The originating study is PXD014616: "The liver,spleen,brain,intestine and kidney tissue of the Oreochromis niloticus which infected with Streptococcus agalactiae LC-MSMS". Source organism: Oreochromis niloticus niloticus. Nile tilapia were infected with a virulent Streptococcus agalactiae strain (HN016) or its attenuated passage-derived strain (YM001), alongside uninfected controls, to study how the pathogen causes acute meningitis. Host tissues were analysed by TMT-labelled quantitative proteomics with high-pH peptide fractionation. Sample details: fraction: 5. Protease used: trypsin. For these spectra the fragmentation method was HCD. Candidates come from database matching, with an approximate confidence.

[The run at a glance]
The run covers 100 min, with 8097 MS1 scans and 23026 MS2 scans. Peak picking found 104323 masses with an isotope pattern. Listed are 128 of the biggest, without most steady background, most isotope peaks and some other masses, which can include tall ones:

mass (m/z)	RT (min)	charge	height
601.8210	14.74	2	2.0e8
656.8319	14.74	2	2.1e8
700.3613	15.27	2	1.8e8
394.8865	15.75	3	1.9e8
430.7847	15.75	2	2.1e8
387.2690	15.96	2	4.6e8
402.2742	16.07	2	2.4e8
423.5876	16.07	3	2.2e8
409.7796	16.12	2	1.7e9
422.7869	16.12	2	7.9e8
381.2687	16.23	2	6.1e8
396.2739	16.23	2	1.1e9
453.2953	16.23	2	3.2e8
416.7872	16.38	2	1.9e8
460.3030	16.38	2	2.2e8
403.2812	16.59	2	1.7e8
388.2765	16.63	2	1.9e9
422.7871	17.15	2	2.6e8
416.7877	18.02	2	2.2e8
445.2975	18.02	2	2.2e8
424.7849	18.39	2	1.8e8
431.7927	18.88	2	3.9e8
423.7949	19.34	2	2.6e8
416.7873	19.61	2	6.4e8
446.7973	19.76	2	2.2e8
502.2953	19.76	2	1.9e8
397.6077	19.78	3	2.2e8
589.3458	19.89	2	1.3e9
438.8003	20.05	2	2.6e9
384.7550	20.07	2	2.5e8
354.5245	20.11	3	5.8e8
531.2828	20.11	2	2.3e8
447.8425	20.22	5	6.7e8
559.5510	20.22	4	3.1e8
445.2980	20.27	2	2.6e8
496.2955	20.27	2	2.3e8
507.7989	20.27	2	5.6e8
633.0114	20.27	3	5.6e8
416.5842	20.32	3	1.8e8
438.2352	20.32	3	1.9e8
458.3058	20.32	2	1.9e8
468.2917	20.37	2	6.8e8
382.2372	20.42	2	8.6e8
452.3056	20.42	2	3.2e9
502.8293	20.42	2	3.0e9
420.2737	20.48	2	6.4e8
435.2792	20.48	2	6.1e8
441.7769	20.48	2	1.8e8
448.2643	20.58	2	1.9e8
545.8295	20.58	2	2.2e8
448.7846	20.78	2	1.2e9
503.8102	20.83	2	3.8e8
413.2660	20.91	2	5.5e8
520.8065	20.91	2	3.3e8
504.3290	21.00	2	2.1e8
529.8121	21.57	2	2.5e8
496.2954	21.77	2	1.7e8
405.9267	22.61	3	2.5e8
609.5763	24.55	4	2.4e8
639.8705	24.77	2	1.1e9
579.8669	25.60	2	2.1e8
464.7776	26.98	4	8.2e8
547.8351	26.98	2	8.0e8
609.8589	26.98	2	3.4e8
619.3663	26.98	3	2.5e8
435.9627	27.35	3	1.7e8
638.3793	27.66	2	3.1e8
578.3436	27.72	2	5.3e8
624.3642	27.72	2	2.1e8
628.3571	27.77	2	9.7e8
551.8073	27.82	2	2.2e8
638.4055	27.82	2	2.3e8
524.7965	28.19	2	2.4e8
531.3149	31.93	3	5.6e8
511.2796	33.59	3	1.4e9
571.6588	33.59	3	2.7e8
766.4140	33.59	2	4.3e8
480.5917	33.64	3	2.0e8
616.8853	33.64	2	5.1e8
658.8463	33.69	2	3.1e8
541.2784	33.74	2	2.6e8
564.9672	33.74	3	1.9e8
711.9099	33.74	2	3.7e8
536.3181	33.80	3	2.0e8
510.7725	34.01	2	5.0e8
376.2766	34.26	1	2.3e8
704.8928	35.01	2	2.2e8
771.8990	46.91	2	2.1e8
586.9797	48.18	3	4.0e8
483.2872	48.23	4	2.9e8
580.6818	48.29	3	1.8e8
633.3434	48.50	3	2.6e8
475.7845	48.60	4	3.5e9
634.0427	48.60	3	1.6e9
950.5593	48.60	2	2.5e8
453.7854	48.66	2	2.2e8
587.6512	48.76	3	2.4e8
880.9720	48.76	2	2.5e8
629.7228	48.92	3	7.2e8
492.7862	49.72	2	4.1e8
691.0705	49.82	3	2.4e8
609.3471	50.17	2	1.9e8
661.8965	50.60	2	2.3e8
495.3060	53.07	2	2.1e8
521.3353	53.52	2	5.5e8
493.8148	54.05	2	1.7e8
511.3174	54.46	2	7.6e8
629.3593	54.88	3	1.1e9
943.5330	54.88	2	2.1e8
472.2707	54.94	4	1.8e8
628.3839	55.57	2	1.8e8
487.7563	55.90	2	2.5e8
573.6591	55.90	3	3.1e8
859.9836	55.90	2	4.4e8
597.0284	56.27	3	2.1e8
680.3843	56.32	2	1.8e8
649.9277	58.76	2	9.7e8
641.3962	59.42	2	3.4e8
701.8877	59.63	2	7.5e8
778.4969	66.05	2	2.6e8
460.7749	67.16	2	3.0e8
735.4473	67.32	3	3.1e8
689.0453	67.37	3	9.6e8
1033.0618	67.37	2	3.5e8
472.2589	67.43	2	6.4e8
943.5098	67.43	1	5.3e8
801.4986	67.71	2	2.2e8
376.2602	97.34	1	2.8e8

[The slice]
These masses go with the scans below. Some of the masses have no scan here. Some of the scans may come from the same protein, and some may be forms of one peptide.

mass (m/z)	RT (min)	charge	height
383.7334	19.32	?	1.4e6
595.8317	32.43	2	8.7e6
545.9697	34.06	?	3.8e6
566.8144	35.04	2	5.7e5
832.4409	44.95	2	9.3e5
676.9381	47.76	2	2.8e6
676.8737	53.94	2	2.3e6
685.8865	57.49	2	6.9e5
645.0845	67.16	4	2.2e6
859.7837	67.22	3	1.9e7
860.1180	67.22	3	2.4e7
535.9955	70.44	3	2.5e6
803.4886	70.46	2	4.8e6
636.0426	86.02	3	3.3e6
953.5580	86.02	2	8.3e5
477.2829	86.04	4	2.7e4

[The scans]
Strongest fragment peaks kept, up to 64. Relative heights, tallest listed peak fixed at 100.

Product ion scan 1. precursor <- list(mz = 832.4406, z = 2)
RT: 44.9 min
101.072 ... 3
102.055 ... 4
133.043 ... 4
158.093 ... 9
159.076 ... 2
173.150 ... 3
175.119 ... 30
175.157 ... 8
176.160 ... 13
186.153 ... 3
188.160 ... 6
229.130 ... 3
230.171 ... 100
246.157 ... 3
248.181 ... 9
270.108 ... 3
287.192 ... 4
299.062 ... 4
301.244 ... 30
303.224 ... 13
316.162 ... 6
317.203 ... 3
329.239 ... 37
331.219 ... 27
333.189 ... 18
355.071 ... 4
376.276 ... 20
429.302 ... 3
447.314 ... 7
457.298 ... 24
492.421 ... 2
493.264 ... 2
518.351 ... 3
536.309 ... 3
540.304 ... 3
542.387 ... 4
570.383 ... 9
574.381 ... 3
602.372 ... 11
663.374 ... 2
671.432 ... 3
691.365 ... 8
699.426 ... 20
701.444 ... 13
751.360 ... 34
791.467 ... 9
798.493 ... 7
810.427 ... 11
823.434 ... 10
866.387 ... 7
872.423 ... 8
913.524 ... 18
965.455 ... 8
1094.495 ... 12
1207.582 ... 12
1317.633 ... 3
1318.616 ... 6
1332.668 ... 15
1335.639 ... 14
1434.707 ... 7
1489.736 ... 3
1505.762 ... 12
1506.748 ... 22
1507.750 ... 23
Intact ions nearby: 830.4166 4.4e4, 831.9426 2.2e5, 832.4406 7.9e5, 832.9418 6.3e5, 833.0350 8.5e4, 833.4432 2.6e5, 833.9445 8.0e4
Peak labels: [(175.119, "y1 +R"), (246.157, "y2 +A"), (333.189, "y3 +S"), (751.360, "y7"), (866.387, "y8 +D"), (965.455, "y9 +V"), (1094.495, "y10 +E"), (1207.582, "y11 +L"), (1335.639, "y12 +Q"), (329.239, "b1 +(+229.16)-V"), (457.298, "b2 +Q"), (570.383, "b3 +L"), (699.426, "b4 +E"), (798.493, "b5 +V"), (913.524, "b6 +D"), (158.093, "y1-NH3"), (229.130, "y2-NH3"), (316.162, "y3-NH3"), (1317.633, "y12-H2O"), (1318.616, "y12-NH3"), (301.244, "a1"), (429.302, "a2"), (542.387, "a3"), (671.432, "a4"), (823.434, "precursor-H2O++"), (159.076, "internal SA"), (101.072, "imm. Q"), (102.055, "imm. E"), (230.171, "cleaved tag")]
Ranking:
  (+229.16)-VQLEVDTTSESAR, probability 99%

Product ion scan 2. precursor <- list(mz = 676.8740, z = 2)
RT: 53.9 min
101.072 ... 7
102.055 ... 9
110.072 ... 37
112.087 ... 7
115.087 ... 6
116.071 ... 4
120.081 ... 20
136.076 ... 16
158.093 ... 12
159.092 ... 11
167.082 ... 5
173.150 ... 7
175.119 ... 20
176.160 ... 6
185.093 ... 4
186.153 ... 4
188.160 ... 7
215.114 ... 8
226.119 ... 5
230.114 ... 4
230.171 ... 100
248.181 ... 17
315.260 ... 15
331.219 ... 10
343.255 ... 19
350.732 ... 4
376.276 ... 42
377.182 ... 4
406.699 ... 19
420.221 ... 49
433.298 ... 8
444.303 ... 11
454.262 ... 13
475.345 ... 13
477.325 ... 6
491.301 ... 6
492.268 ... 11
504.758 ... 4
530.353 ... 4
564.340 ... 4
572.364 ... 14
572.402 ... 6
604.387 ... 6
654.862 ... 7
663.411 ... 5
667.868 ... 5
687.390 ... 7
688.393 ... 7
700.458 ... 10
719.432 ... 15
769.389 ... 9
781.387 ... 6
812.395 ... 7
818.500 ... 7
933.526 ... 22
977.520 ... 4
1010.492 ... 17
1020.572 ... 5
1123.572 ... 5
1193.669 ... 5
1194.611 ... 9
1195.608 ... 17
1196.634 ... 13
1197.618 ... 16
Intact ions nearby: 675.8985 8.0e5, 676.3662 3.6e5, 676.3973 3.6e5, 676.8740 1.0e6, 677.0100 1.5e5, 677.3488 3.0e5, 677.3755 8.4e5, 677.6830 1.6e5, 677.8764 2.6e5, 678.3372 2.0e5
Peak labels: [(175.119, "y1 +R"), (420.221, "y4 +STG"), (781.387, "y7 +FVD"), (1010.492, "y9 +TQ"), (343.255, "b1 +(+229.16)-L"), (444.303, "b2 +T"), (572.364, "b3 +Q"), (719.432, "b4 +F"), (818.500, "b5 +V"), (933.526, "b6 +D"), (158.093, "y1-NH3"), (215.114, "y2-NH3"), (315.260, "a1"), (667.868, "precursor-H2O++"), (377.182, "internal TQF"), (101.072, "imm. Q"), (112.087, "imm. R-NH3"), (120.081, "imm. F"), (230.171, "cleaved tag")]
Ranking:
  (+229.16)-LTQFVDSTGR, probability 90%

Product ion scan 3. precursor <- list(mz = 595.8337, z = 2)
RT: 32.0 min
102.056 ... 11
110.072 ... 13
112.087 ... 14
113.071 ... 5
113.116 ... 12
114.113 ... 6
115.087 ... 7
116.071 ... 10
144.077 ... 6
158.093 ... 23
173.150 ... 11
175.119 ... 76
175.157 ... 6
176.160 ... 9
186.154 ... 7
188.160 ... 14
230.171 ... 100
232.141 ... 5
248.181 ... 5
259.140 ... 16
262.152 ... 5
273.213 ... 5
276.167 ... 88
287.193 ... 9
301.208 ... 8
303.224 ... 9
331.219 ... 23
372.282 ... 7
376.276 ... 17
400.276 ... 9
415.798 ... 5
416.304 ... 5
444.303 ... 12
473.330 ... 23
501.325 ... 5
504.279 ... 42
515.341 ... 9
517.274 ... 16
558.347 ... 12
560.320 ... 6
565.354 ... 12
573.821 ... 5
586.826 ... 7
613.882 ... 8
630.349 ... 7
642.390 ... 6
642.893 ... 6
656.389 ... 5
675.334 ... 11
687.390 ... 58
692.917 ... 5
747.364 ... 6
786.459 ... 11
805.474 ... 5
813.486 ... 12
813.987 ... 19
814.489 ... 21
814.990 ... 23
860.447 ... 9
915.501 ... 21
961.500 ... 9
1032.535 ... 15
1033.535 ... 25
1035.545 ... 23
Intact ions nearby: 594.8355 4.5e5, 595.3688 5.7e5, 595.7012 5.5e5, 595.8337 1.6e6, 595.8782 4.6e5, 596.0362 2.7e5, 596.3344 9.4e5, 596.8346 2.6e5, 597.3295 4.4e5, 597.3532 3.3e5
Peak labels: [(175.119, "y1 +R"), (276.167, "y2 +T"), (504.279, "y4 +VE"), (747.364, "y7 +AGD"), (860.447, "y8 +L"), (331.219, "b1 +(+229.16)-T"), (444.303, "b2 +L"), (515.341, "b3 +A"), (687.390, "b5 +GD"), (786.459, "b6 +V"), (915.501, "b7 +E"), (158.093, "y1-NH3"), (259.140, "y2-NH3"), (303.224, "a1"), (416.304, "a2"), (586.826, "precursor-H2O++"), (102.056, "imm. E"), (112.087, "imm. R-NH3"), (230.171, "cleaved tag")]
Ranking:
  (+229.16)-TLAGDVETR, probability 99%

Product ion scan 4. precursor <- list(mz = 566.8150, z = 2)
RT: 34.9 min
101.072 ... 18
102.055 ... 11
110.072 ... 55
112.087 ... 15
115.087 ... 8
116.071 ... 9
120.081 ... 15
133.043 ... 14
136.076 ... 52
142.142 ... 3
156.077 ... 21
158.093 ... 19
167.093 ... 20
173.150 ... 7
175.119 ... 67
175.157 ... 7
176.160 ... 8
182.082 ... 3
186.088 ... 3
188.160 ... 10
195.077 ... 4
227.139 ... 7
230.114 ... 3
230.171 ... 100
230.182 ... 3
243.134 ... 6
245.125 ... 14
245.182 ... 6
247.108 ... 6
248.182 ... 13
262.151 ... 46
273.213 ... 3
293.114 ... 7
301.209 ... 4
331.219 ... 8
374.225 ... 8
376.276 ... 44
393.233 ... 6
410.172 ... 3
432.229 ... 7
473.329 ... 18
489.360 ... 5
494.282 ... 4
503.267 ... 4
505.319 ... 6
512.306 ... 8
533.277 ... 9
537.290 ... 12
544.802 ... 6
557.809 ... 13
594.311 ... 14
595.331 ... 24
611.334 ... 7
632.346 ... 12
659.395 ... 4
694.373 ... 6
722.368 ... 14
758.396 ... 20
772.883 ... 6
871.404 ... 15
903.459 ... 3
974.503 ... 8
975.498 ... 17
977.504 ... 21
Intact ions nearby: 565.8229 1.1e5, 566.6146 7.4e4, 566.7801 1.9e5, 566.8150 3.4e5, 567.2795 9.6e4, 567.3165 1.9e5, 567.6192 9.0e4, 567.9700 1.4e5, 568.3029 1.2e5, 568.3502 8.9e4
Peak labels: [(175.119, "y1 +R"), (262.151, "y2 +S"), (331.219, "b1 +(+229.16)-T"), (494.282, "b2 +Y"), (595.331, "b3 +T"), (758.396, "b4 +Y"), (158.093, "y1-NH3"), (245.125, "y2-NH3"), (557.809, "precursor-H2O++"), (112.087, "imm. R-NH3"), (136.076, "imm. Y"), (230.171, "cleaved tag")]
Ranking:
  (+229.16)-TYTYISR, probability 98%

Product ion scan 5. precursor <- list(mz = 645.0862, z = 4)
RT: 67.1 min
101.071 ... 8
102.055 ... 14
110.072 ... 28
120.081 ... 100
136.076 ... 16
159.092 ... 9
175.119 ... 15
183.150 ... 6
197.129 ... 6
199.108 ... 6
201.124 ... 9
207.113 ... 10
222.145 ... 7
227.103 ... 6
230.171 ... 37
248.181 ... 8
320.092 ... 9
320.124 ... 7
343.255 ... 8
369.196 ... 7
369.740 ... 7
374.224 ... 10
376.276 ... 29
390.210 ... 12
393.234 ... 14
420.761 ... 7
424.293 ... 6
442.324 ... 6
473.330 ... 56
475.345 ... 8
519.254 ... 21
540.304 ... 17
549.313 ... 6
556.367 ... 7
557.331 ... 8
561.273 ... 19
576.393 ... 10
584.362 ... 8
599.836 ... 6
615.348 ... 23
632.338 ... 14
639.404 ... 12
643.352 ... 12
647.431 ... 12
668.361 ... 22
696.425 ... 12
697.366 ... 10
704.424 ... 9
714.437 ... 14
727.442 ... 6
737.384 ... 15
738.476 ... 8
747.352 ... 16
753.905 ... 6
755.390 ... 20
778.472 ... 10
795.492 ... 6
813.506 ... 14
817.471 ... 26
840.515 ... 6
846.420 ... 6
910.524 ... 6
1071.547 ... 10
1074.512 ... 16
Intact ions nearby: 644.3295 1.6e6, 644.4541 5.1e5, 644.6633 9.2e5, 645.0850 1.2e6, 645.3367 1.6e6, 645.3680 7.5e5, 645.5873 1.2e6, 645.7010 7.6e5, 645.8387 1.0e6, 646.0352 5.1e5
Peak labels: [(175.119, "y1 +R"), (390.210, "y4 +GSA"), (519.254, "y5 +E"), (632.338, "y6 +I"), (1071.547, "y10"), (374.224, "b2 +(+229.16)-GS"), (584.362, "b4 +PL"), (697.366, "b11++"), (753.905, "b12++ +L"), (556.367, "a4"), (102.055, "imm. E"), (110.072, "imm. H"), (230.171, "cleaved tag")]
Ranking:
  (+229.16)-GSPLTEEAEIHLPENVIEGSAR, probability 90%

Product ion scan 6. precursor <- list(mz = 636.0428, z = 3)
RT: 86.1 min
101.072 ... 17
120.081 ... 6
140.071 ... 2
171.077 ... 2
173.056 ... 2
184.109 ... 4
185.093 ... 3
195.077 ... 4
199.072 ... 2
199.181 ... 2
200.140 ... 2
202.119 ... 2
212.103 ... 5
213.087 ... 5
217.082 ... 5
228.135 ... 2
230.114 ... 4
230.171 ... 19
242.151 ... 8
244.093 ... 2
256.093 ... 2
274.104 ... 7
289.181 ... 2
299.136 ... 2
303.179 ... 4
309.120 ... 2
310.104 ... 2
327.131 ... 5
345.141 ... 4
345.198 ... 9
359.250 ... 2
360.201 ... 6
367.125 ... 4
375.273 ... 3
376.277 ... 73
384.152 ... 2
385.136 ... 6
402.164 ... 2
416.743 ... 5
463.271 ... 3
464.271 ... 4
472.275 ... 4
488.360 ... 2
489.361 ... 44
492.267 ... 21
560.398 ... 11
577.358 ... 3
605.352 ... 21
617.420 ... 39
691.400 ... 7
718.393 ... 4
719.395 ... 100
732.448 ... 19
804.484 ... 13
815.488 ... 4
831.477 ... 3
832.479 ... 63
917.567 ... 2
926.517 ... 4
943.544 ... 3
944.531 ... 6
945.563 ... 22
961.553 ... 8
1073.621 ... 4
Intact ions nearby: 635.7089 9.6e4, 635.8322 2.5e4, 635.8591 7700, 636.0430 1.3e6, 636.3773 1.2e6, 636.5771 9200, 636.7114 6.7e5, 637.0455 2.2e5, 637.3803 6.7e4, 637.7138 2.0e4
Peak labels: [(376.277, "y1 +K(+229.16)"), (489.361, "y2 +I"), (560.398, "y3 +A"), (617.420, "y4 +G"), (732.448, "y5 +D"), (961.553, "y7 +QT"), (345.198, "b1 +(+229.16)-D"), (492.267, "b2 +F"), (605.352, "b3 +L"), (719.395, "b4 +N"), (832.479, "b5 +L"), (945.563, "b6 +L"), (1073.621, "b7 +Q"), (359.250, "y1-NH3"), (815.488, "y6-H2O"), (943.544, "y7-H2O"), (944.531, "y7-NH3"), (472.275, "y7-H2O++"), (464.271, "a2"), (577.358, "a3"), (691.400, "a4"), (804.484, "a5"), (917.567, "a6"), (173.056, "internal DG"), (199.072, "internal TD-H2O"), (200.140, "internal LN-CO"), (202.119, "internal QT-CO"), (212.103, "internal QT-H2O"), (217.082, "internal TD"), (228.135, "internal LN"), (230.114, "internal QT"), (242.151, "internal LQ"), (244.093, "internal DGA"), (256.093, "internal TDG-H2O"), (274.104, "internal TDG"), (327.131, "internal QTD-H2O"), (345.141, "internal QTD"), (402.164, "internal QTDG"), (101.072, "imm. Q"), (120.081, "imm. F"), (230.171, "cleaved tag")]
Ranking:
  (+229.16)-DFLNLLQTDGAIK(+229.16), probability 99%

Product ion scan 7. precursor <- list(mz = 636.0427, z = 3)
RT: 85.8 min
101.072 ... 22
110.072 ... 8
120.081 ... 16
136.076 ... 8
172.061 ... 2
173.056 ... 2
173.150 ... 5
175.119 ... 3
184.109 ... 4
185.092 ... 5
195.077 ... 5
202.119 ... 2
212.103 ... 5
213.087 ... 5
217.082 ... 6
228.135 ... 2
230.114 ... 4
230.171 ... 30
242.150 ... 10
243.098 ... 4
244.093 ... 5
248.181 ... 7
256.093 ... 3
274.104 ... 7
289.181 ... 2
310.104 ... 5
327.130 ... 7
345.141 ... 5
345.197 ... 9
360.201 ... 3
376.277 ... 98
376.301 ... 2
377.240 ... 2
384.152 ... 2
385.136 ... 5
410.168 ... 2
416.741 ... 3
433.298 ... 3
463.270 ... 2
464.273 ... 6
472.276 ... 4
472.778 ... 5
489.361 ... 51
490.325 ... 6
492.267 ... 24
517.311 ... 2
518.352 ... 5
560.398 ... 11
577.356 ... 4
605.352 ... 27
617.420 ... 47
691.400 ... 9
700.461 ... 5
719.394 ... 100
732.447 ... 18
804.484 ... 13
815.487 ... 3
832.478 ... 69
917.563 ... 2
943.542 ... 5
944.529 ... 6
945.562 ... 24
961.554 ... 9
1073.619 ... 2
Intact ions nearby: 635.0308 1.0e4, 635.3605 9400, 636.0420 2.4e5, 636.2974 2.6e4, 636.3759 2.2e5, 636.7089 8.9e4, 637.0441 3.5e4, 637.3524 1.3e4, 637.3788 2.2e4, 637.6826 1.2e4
Same precursor as scan 6 and at about the same time. The peaks in common include scan 6's b6, b7, y1, y2, y3, y4, y5 and y7.
Peak labels: [(376.277, "y1 +K(+229.16)"), (489.361, "y2 +I"), (560.398, "y3 +A"), (617.420, "y4 +G"), (732.447, "y5 +D"), (961.554, "y7 +QT"), (345.197, "b1 +(+229.16)-D"), (492.267, "b2 +F"), (605.352, "b3 +L"), (719.394, "b4 +N"), (832.478, "b5 +L"), (945.562, "b6 +L"), (1073.619, "b7 +Q"), (815.487, "y6-H2O"), (943.542, "y7-H2O"), (944.529, "y7-NH3"), (472.276, "y7-H2O++"), (464.273, "a2"), (577.356, "a3"), (691.400, "a4"), (804.484, "a5"), (917.563, "a6"), (173.056, "internal DG"), (202.119, "internal QT-CO"), (212.103, "internal QT-H2O"), (217.082, "internal TD"), (228.135, "internal LN"), (230.114, "internal QT"), (242.150, "internal LQ"), (244.093, "internal DGA"), (256.093, "internal TDG-H2O"), (274.104, "internal TDG"), (327.130, "internal QTD-H2O"), (345.141, "internal QTD"), (101.072, "imm. Q"), (120.081, "imm. F"), (230.171, "cleaved tag")]
Ranking:
  (+229.16)-DFLNLLQTDGAIK(+229.16), probability 99%

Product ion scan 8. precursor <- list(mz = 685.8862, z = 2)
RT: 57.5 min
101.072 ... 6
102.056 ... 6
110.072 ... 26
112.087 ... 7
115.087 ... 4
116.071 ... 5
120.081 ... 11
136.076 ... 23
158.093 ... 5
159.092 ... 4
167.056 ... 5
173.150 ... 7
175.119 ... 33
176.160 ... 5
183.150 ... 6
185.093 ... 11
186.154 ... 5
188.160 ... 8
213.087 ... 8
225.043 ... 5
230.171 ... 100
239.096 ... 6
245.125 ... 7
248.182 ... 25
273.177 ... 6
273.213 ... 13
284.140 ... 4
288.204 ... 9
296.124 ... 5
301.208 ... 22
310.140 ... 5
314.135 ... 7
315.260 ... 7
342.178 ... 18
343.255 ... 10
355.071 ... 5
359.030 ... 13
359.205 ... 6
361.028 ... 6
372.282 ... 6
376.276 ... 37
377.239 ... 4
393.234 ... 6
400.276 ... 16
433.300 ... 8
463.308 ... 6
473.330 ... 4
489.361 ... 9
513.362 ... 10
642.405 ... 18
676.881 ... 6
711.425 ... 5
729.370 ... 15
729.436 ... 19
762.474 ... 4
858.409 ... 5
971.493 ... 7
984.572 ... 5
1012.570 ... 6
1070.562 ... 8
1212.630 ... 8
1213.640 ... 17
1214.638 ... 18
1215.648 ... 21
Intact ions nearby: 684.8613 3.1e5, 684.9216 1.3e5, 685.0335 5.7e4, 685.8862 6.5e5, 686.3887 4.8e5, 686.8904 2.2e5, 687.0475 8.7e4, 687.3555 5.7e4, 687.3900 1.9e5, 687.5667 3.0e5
Peak labels: [(175.119, "y1 +R"), (359.205, "y3 +PS"), (729.370, "y6 +SPW"), (858.409, "y7 +E"), (971.493, "y8 +L"), (1070.562, "y9 +V"), (301.208, "b1 +(+229.16)-A"), (400.276, "b2 +V"), (513.362, "b3 +L"), (642.405, "b4 +E"), (729.436, "b5 +S"), (1012.570, "b7 +PW"), (158.093, "y1-NH3"), (245.125, "y2-NH3"), (342.178, "y3-NH3"), (711.425, "b5-H2O"), (273.213, "a1"), (372.282, "a2"), (984.572, "a7"), (676.881, "precursor-H2O++"), (296.124, "internal ESP-H2O"), (314.135, "internal ESP"), (102.056, "imm. E"), (112.087, "imm. R-NH3"), (159.092, "imm. W"), (230.171, "cleaved tag")]
Ranking:
  (+229.16)-AVLESPWPSR, probability 99%

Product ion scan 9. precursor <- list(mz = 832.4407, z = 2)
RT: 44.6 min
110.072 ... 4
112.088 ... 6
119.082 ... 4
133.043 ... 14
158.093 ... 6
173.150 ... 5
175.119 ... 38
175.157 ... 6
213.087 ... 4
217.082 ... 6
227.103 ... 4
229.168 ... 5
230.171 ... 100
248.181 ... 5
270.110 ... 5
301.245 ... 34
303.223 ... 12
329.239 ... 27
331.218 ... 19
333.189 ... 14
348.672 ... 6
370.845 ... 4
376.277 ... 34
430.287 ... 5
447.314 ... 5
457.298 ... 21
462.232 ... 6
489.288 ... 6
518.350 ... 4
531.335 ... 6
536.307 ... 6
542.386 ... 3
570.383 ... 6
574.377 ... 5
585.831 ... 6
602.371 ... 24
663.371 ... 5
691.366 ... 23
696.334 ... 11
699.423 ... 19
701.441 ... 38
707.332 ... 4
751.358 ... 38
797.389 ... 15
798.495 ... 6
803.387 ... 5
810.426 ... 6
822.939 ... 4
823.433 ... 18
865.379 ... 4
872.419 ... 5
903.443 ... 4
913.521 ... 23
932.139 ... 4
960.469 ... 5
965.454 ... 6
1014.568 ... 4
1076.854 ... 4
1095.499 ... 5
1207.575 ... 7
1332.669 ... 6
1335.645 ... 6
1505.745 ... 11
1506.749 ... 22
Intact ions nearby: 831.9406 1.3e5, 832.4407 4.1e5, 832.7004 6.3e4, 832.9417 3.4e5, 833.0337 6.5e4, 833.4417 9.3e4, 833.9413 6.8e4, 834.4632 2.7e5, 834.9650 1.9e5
The same precursor as scan 1 and at about the same time. The peaks in common include that scan's b5, b6, y1, y3, y7, y9, y11 and y12.
Peak labels: [(175.119, "y1 +R"), (333.189, "y3 +SA"), (462.232, "y4 +E"), (751.358, "y7 +TTS"), (965.454, "y9 +VD"), (1207.575, "y11 +LE"), (1335.645, "y12 +Q"), (329.239, "b1 +(+229.16)-V"), (457.298, "b2 +Q"), (570.383, "b3 +L"), (699.423, "b4 +E"), (798.495, "b5 +V"), (913.521, "b6 +D"), (1014.568, "b7 +T"), (158.093, "y1-NH3"), (301.245, "a1"), (542.386, "a3"), (823.433, "precursor-H2O++"), (112.088, "imm. R-NH3"), (230.171, "cleaved tag")]
Ranking:
  (+229.16)-VQLEVDTTSESAR, probability 99%

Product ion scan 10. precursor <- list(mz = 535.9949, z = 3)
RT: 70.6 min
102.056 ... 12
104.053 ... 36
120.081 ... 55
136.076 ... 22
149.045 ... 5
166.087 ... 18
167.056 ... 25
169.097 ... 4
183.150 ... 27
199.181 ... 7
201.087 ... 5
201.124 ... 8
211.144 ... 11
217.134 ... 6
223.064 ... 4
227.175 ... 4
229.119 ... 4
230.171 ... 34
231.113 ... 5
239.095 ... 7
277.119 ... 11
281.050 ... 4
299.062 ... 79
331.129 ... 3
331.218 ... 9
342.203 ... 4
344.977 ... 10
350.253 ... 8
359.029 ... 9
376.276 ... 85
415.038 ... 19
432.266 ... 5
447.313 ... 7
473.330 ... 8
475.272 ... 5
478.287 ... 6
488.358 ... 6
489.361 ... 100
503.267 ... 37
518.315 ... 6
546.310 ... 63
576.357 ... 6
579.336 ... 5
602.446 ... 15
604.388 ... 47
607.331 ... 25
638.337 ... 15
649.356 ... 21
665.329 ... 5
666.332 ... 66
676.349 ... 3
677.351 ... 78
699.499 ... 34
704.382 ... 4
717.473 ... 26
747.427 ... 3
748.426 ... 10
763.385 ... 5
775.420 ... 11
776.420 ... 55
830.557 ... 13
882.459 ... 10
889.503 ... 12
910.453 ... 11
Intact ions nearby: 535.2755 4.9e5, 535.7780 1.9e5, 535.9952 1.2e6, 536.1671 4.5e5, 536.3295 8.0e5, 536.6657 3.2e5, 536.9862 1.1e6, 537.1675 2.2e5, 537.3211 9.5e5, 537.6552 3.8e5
Peak labels: [(376.276, "y1 +K(+229.16)"), (489.361, "y2 +I"), (604.388, "y3 +D"), (717.473, "y4 +L"), (830.557, "y5 +I"), (331.218, "b1 +(+229.16)-T"), (432.266, "b2 +T"), (546.310, "b3 +N"), (677.351, "b4 +M"), (776.420, "b5 +V"), (889.503, "b6 +I"), (518.315, "a3"), (649.356, "a4"), (748.426, "a5"), (199.181, "internal IL-CO"), (201.124, "internal LD-CO"), (227.175, "internal IL"), (229.119, "internal LD"), (342.203, "internal ILD"), (104.053, "imm. M"), (230.171, "cleaved tag")]
Ranking:
  (+229.16)-TTNMVILDIK(+229.16), probability 99%

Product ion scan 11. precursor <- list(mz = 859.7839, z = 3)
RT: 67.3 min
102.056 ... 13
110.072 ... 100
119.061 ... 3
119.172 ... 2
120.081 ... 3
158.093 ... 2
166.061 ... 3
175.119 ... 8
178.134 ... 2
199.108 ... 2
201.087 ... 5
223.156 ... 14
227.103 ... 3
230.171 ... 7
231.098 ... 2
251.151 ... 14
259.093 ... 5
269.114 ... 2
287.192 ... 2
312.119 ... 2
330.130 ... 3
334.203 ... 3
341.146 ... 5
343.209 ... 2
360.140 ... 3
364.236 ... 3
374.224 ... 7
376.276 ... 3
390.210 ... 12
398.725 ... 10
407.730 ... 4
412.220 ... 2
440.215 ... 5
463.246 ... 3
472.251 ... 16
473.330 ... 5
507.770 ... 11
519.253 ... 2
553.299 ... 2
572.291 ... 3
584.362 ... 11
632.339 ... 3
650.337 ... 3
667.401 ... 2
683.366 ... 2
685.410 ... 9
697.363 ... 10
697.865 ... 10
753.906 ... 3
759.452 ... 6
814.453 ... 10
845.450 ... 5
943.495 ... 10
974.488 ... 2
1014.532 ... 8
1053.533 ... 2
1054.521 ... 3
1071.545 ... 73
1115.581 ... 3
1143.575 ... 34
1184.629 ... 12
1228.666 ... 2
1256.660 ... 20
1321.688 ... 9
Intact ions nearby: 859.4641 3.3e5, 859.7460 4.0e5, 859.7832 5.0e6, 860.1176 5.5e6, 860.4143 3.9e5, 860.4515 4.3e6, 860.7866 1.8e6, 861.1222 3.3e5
The same neutral mass as scan 5, at another charge and at about the same time. The peaks in common include scan 5's b4, b11++, b12++, y1, y4, y5, y6 and y10.
Peak labels: [(175.119, "y1 +R"), (390.210, "y4 +GSA"), (519.253, "y5 +E"), (632.339, "y6 +I"), (845.450, "y8 +NV"), (974.488, "y9 +E"), (1071.545, "y10 +P"), (1184.629, "y11 +L"), (1321.688, "y12 +H"), (287.192, "b1 +(+229.16)-G"), (374.224, "b2 +S"), (584.362, "b4 +PL"), (685.410, "b5 +T"), (814.453, "b6 +E"), (943.495, "b7 +E"), (1014.532, "b8 +A"), (1143.575, "b9 +E"), (1256.660, "b10 +I"), (697.363, "b11++ +H"), (753.906, "b12++ +L"), (158.093, "y1-NH3"), (1053.533, "y10-H2O"), (1054.521, "y10-NH3"), (667.401, "b5-H2O"), (1115.581, "a9"), (1228.666, "a10"), (199.108, "internal PE-CO"), (201.087, "internal EA"), (223.156, "internal IH-CO"), (227.103, "internal PE"), (231.098, "internal TE"), (251.151, "internal IH"), (259.093, "internal EE"), (312.119, "internal EEA-H2O"), (330.130, "internal EEA"), (341.146, "internal PEN"), (360.140, "internal TEE"), (364.236, "internal IHL"), (440.215, "internal PENV"), (553.299, "internal PENVI"), (102.056, "imm. E"), (110.072, "imm. H"), (230.171, "cleaved tag"), (697.865, "b11++ 13C")]
Ranking:
  (+229.16)-GSPLTEEAEIHLPENVIEGSAR, probability 99%

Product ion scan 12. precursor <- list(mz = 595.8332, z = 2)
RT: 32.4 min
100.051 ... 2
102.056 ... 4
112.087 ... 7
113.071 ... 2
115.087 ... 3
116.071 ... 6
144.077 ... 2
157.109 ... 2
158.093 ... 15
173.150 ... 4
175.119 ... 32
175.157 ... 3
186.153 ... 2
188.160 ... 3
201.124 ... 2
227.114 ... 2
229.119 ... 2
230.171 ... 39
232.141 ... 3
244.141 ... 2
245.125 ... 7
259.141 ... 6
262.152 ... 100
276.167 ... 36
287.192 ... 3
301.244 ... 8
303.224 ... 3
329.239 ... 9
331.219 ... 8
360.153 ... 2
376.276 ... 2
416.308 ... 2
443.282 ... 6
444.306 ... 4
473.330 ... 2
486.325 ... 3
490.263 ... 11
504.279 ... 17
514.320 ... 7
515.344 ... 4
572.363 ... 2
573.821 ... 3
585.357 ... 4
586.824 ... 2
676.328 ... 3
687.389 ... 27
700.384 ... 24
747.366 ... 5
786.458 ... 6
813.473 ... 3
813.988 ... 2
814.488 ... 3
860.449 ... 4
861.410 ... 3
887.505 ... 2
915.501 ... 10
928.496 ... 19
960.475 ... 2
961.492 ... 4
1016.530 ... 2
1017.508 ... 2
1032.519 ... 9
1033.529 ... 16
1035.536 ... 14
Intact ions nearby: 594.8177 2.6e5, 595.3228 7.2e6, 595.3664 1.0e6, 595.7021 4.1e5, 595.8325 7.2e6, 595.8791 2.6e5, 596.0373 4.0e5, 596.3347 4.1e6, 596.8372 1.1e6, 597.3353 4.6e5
The same precursor as scan 3 and at about the same time. Recurring here: scan 3's b5, b6, b7, y1, y2, y4, y7 and y8.
Peak labels: [(175.119, "y1 +R"), (276.167, "y2 +T"), (504.279, "y4 +VE"), (676.328, "y6 +GD"), (747.366, "y7 +A"), (860.449, "y8 +L"), (331.219, "b1 +(+229.16)-T"), (444.306, "b2 +L"), (515.344, "b3 +A"), (572.363, "b4 +G"), (687.389, "b5 +D"), (786.458, "b6 +V"), (915.501, "b7 +E"), (157.109, "y1-H2O"), (158.093, "y1-NH3"), (259.141, "y2-NH3"), (303.224, "a1"), (416.308, "a2"), (887.505, "a7"), (586.824, "precursor-H2O++"), (102.056, "imm. E"), (112.087, "imm. R-NH3"), (230.171, "cleaved tag")]
Ranking:
  (+229.16)-TLAGDVETR, probability 99%

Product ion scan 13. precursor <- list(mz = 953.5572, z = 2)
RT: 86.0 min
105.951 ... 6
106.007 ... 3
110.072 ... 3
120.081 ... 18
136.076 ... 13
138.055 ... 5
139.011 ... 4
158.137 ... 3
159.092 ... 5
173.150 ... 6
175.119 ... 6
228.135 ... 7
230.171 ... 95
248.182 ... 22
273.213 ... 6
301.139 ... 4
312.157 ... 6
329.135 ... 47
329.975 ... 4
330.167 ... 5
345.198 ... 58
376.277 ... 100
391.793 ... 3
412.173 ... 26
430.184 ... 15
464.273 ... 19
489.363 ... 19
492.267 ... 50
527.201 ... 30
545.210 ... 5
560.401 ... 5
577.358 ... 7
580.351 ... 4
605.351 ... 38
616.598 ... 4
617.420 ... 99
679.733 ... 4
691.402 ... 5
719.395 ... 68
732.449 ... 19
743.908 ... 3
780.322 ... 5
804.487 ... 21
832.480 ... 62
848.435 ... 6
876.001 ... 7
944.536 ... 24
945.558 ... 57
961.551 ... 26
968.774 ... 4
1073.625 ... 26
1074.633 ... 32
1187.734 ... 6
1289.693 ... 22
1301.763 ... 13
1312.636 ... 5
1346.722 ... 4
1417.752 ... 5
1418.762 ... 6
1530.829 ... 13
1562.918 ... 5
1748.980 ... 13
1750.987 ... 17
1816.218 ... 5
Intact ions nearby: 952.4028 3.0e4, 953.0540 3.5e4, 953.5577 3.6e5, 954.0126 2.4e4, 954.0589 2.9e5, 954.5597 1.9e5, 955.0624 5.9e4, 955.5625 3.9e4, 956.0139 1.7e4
Same neutral mass as scan 7, at another charge and at about the same time. Shared peaks include scan 7's b6, b7, y1, y2, y3, y4, y5 and y7.
Peak labels: [(376.277, "y1 +K(+229.16)"), (489.363, "y2 +I"), (560.401, "y3 +A"), (617.420, "y4 +G"), (732.449, "y5 +D"), (961.551, "y7 +QT"), (1074.633, "y8 +L"), (1187.734, "y9 +L"), (1301.763, "y10 +N"), (345.198, "b1 +(+229.16)-D"), (492.267, "b2 +F"), (605.351, "b3 +L"), (719.395, "b4 +N"), (832.480, "b5 +L"), (945.558, "b6 +L"), (1073.625, "b7 +Q"), (1289.693, "b9 +TD"), (1346.722, "b10 +G"), (1417.752, "b11 +A"), (1530.829, "b12 +I"), (464.273, "a2"), (577.358, "a3"), (691.402, "a4"), (804.487, "a5"), (228.135, "internal LN"), (120.081, "imm. F"), (230.171, "cleaved tag"), (1418.762, "b11 13C")]
Ranking:
  (+229.16)-DFLNLLQTDGAIK(+229.16), probability 99%

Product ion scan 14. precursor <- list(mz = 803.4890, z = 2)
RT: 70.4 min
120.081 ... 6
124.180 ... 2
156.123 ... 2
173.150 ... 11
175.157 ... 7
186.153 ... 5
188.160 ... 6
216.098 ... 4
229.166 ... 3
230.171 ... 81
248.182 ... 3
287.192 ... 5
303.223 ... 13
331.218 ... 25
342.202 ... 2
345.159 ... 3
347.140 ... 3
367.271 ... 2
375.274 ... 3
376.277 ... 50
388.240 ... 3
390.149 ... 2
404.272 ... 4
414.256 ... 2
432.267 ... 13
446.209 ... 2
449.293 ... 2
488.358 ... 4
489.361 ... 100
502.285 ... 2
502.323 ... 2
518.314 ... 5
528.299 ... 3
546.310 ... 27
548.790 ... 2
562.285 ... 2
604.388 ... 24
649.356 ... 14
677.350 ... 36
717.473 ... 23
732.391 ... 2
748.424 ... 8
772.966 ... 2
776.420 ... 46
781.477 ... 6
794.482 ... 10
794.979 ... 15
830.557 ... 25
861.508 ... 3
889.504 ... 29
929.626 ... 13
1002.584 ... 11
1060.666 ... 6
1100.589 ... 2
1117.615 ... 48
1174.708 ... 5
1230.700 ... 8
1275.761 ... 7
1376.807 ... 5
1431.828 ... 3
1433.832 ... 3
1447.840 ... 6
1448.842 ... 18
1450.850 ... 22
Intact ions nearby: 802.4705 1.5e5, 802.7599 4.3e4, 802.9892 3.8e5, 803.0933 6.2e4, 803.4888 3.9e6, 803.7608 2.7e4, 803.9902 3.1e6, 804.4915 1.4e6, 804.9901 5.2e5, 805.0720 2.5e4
Same neutral mass as scan 10, in a different charge state and at about the same time. The peaks in common include that scan's b4, b5, b6, y1, y2, y3, y4 and y5.
Peak labels: [(376.277, "y1 +K(+229.16)"), (489.361, "y2 +I"), (604.388, "y3 +D"), (717.473, "y4 +L"), (830.557, "y5 +I"), (929.626, "y6 +V"), (1060.666, "y7 +M"), (1174.708, "y8 +N"), (1275.761, "y9 +T"), (331.218, "b1 +(+229.16)-T"), (432.267, "b2 +T"), (546.310, "b3 +N"), (677.350, "b4 +M"), (776.420, "b5 +V"), (889.504, "b6 +I"), (1002.584, "b7 +L"), (1117.615, "b8 +D"), (1230.700, "b9 +I"), (414.256, "b2-H2O"), (528.299, "b3-H2O"), (1100.589, "b8-NH3"), (303.223, "a1"), (404.272, "a2"), (518.314, "a3"), (649.356, "a4"), (748.424, "a5"), (861.508, "a6"), (794.482, "precursor-H2O++"), (794.979, "precursor-NH3++"), (216.098, "internal TN"), (342.202, "internal ILD"), (345.159, "internal NMV"), (347.140, "internal TNM"), (446.209, "internal TNMV"), (230.171, "cleaved tag")]
Ranking:
  (+229.16)-TTNMVILDIK(+229.16), probability 99%

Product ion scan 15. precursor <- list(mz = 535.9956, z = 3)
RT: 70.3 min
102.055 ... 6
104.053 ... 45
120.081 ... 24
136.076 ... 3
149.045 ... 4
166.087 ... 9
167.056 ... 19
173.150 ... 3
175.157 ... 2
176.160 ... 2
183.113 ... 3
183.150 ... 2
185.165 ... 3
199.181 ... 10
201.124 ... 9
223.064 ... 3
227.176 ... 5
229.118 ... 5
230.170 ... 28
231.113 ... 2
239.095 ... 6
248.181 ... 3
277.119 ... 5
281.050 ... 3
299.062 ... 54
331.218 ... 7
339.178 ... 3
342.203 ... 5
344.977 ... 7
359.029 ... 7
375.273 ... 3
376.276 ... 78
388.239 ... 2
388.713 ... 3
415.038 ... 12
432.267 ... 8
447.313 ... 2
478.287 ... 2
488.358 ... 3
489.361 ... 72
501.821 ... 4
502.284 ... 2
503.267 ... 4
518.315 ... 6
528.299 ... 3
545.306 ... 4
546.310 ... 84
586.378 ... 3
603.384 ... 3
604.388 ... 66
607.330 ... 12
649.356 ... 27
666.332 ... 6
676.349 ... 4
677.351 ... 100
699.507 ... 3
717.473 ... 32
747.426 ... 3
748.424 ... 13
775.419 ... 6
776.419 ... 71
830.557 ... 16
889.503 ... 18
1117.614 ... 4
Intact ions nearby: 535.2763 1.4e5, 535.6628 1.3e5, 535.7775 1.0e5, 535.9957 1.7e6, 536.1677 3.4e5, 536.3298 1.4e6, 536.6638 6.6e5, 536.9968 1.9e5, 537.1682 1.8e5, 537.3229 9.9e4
Same neutral mass as scan 14, at another charge and at about the same time. Shared peaks include scan 14's b5, b6, b8, y1, y2, y3, y4 and y5.
Peak labels: [(376.276, "y1 +K(+229.16)"), (489.361, "y2 +I"), (604.388, "y3 +D"), (717.473, "y4 +L"), (830.557, "y5 +I"), (331.218, "b1 +(+229.16)-T"), (432.267, "b2 +T"), (546.310, "b3 +N"), (677.351, "b4 +M"), (776.419, "b5 +V"), (889.503, "b6 +I"), (1117.614, "b8 +LD"), (586.378, "y3-H2O"), (528.299, "b3-H2O"), (518.315, "a3"), (649.356, "a4"), (748.424, "a5"), (199.181, "internal IL-CO"), (201.124, "internal LD-CO"), (227.176, "internal IL"), (229.118, "internal LD"), (342.203, "internal ILD"), (104.053, "imm. M"), (230.170, "cleaved tag")]
Ranking:
  (+229.16)-TTNMVILDIK(+229.16), probability 99%

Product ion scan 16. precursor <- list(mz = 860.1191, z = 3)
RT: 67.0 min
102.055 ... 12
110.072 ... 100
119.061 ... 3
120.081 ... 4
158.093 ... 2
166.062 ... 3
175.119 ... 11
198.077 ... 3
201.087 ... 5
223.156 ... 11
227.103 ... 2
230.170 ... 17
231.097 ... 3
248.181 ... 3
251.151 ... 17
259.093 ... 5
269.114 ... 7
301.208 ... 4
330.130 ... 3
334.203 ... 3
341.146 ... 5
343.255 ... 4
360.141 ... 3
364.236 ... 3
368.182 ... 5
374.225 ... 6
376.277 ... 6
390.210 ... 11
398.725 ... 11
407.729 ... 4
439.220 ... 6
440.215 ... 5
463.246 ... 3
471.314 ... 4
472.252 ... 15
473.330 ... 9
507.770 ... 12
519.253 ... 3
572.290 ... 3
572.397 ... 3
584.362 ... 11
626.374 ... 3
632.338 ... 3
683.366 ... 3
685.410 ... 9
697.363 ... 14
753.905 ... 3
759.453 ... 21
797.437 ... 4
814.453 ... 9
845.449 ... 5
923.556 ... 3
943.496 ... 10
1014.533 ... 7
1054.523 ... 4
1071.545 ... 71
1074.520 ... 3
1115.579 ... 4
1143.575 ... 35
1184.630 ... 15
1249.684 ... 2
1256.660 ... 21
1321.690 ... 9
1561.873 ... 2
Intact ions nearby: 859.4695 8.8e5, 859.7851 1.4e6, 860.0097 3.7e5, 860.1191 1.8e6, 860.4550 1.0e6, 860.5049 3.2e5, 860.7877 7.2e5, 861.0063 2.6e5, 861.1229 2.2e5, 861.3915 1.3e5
Peak labels: [(175.119, "y1 +R"), (390.210, "y4 +GSA"), (519.253, "y5 +E"), (632.338, "y6 +I"), (845.449, "y8 +NV"), (1071.545, "y10 +PE"), (1184.630, "y11 +L"), (1321.690, "y12 +H"), (374.225, "b2 +(+229.16)-GS"), (584.362, "b4 +PL"), (685.410, "b5 +T"), (814.453, "b6 +E"), (943.496, "b7 +E"), (1014.533, "b8 +A"), (1143.575, "b9 +E"), (1256.660, "b10 +I"), (697.363, "b11++ +H"), (753.905, "b12++ +L"), (158.093, "y1-NH3"), (1054.523, "y10-NH3"), (1115.579, "a9"), (201.087, "internal EA"), (223.156, "internal IH-CO"), (227.103, "internal PE"), (231.097, "internal TE"), (251.151, "internal IH"), (259.093, "internal EE"), (330.130, "internal EEA"), (341.146, "internal PEN"), (360.141, "internal TEE"), (364.236, "internal IHL"), (440.215, "internal PENV"), (102.055, "imm. E"), (110.072, "imm. H"), (230.170, "cleaved tag")]
Ranking:
  (+229.16)-GSPLTEEAEIHLPENVIEGSAR via the M+1 peak, probability 99%

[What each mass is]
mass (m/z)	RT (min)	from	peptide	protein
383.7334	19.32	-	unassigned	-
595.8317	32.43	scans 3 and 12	(+229.16)-TLAGDVETR	Alpha-2-macroglobulin-like (A0A669BTA8)
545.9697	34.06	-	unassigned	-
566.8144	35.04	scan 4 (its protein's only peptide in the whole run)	(+229.16)-TYTYISR	FBXW11 (rests on one peptide)
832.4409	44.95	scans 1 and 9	(+229.16)-VQLEVDTTSESAR	Alpha-2-macroglobulin-like (A0A669BTA8) (or a close relative)
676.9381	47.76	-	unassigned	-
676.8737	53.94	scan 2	(+229.16)-LTQFVDSTGR	-
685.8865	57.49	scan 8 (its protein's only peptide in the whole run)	(+229.16)-AVLESPWPSR	DENND4C (rests on one peptide)
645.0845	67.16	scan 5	(+229.16)-GSPLTEEAEIHLPENVIEGSAR	Alpha-2-macroglobulin-like (A0A669BTA8)
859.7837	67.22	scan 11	(+229.16)-GSPLTEEAEIHLPENVIEGSAR	Alpha-2-macroglobulin-like (A0A669BTA8)
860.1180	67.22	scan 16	(+229.16)-GSPLTEEAEIHLPENVIEGSAR via the M+1 peak	Alpha-2-macroglobulin-like (A0A669BTA8)
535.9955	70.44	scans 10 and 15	(+229.16)-TTNMVILDIK(+229.16)	Alpha-2-macroglobulin-like (A0A669BTA8)
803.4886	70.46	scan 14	(+229.16)-TTNMVILDIK(+229.16)	Alpha-2-macroglobulin-like (A0A669BTA8)
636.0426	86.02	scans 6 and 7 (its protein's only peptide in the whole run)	(+229.16)-DFLNLLQTDGAIK(+229.16)	Caspase 20, apoptosis-related cysteine peptidase (A0A669CUP6) (rests on one peptide)
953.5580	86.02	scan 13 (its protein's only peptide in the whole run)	(+229.16)-DFLNLLQTDGAIK(+229.16)	Caspase 20, apoptosis-related cysteine peptidase (A0A669CUP6) (rests on one peptide)
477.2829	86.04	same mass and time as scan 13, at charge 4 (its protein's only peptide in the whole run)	(+229.16)-DFLNLLQTDGAIK(+229.16)	Caspase 20, apoptosis-related cysteine peptidase (A0A669CUP6) (rests on one peptide)

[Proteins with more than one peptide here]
- Scans 1, 3, 5, 9, 10, 11, 12, 14, 15 and 16: 4 peptides of Alpha-2-macroglobulin-like (LOC106097386, A0A669BTA8). These scans cover residues 917-938, 1138-1146, 1314-1326 and 1343-1352 of its 1464 residues. 1 of the peptides could also come from a close relative.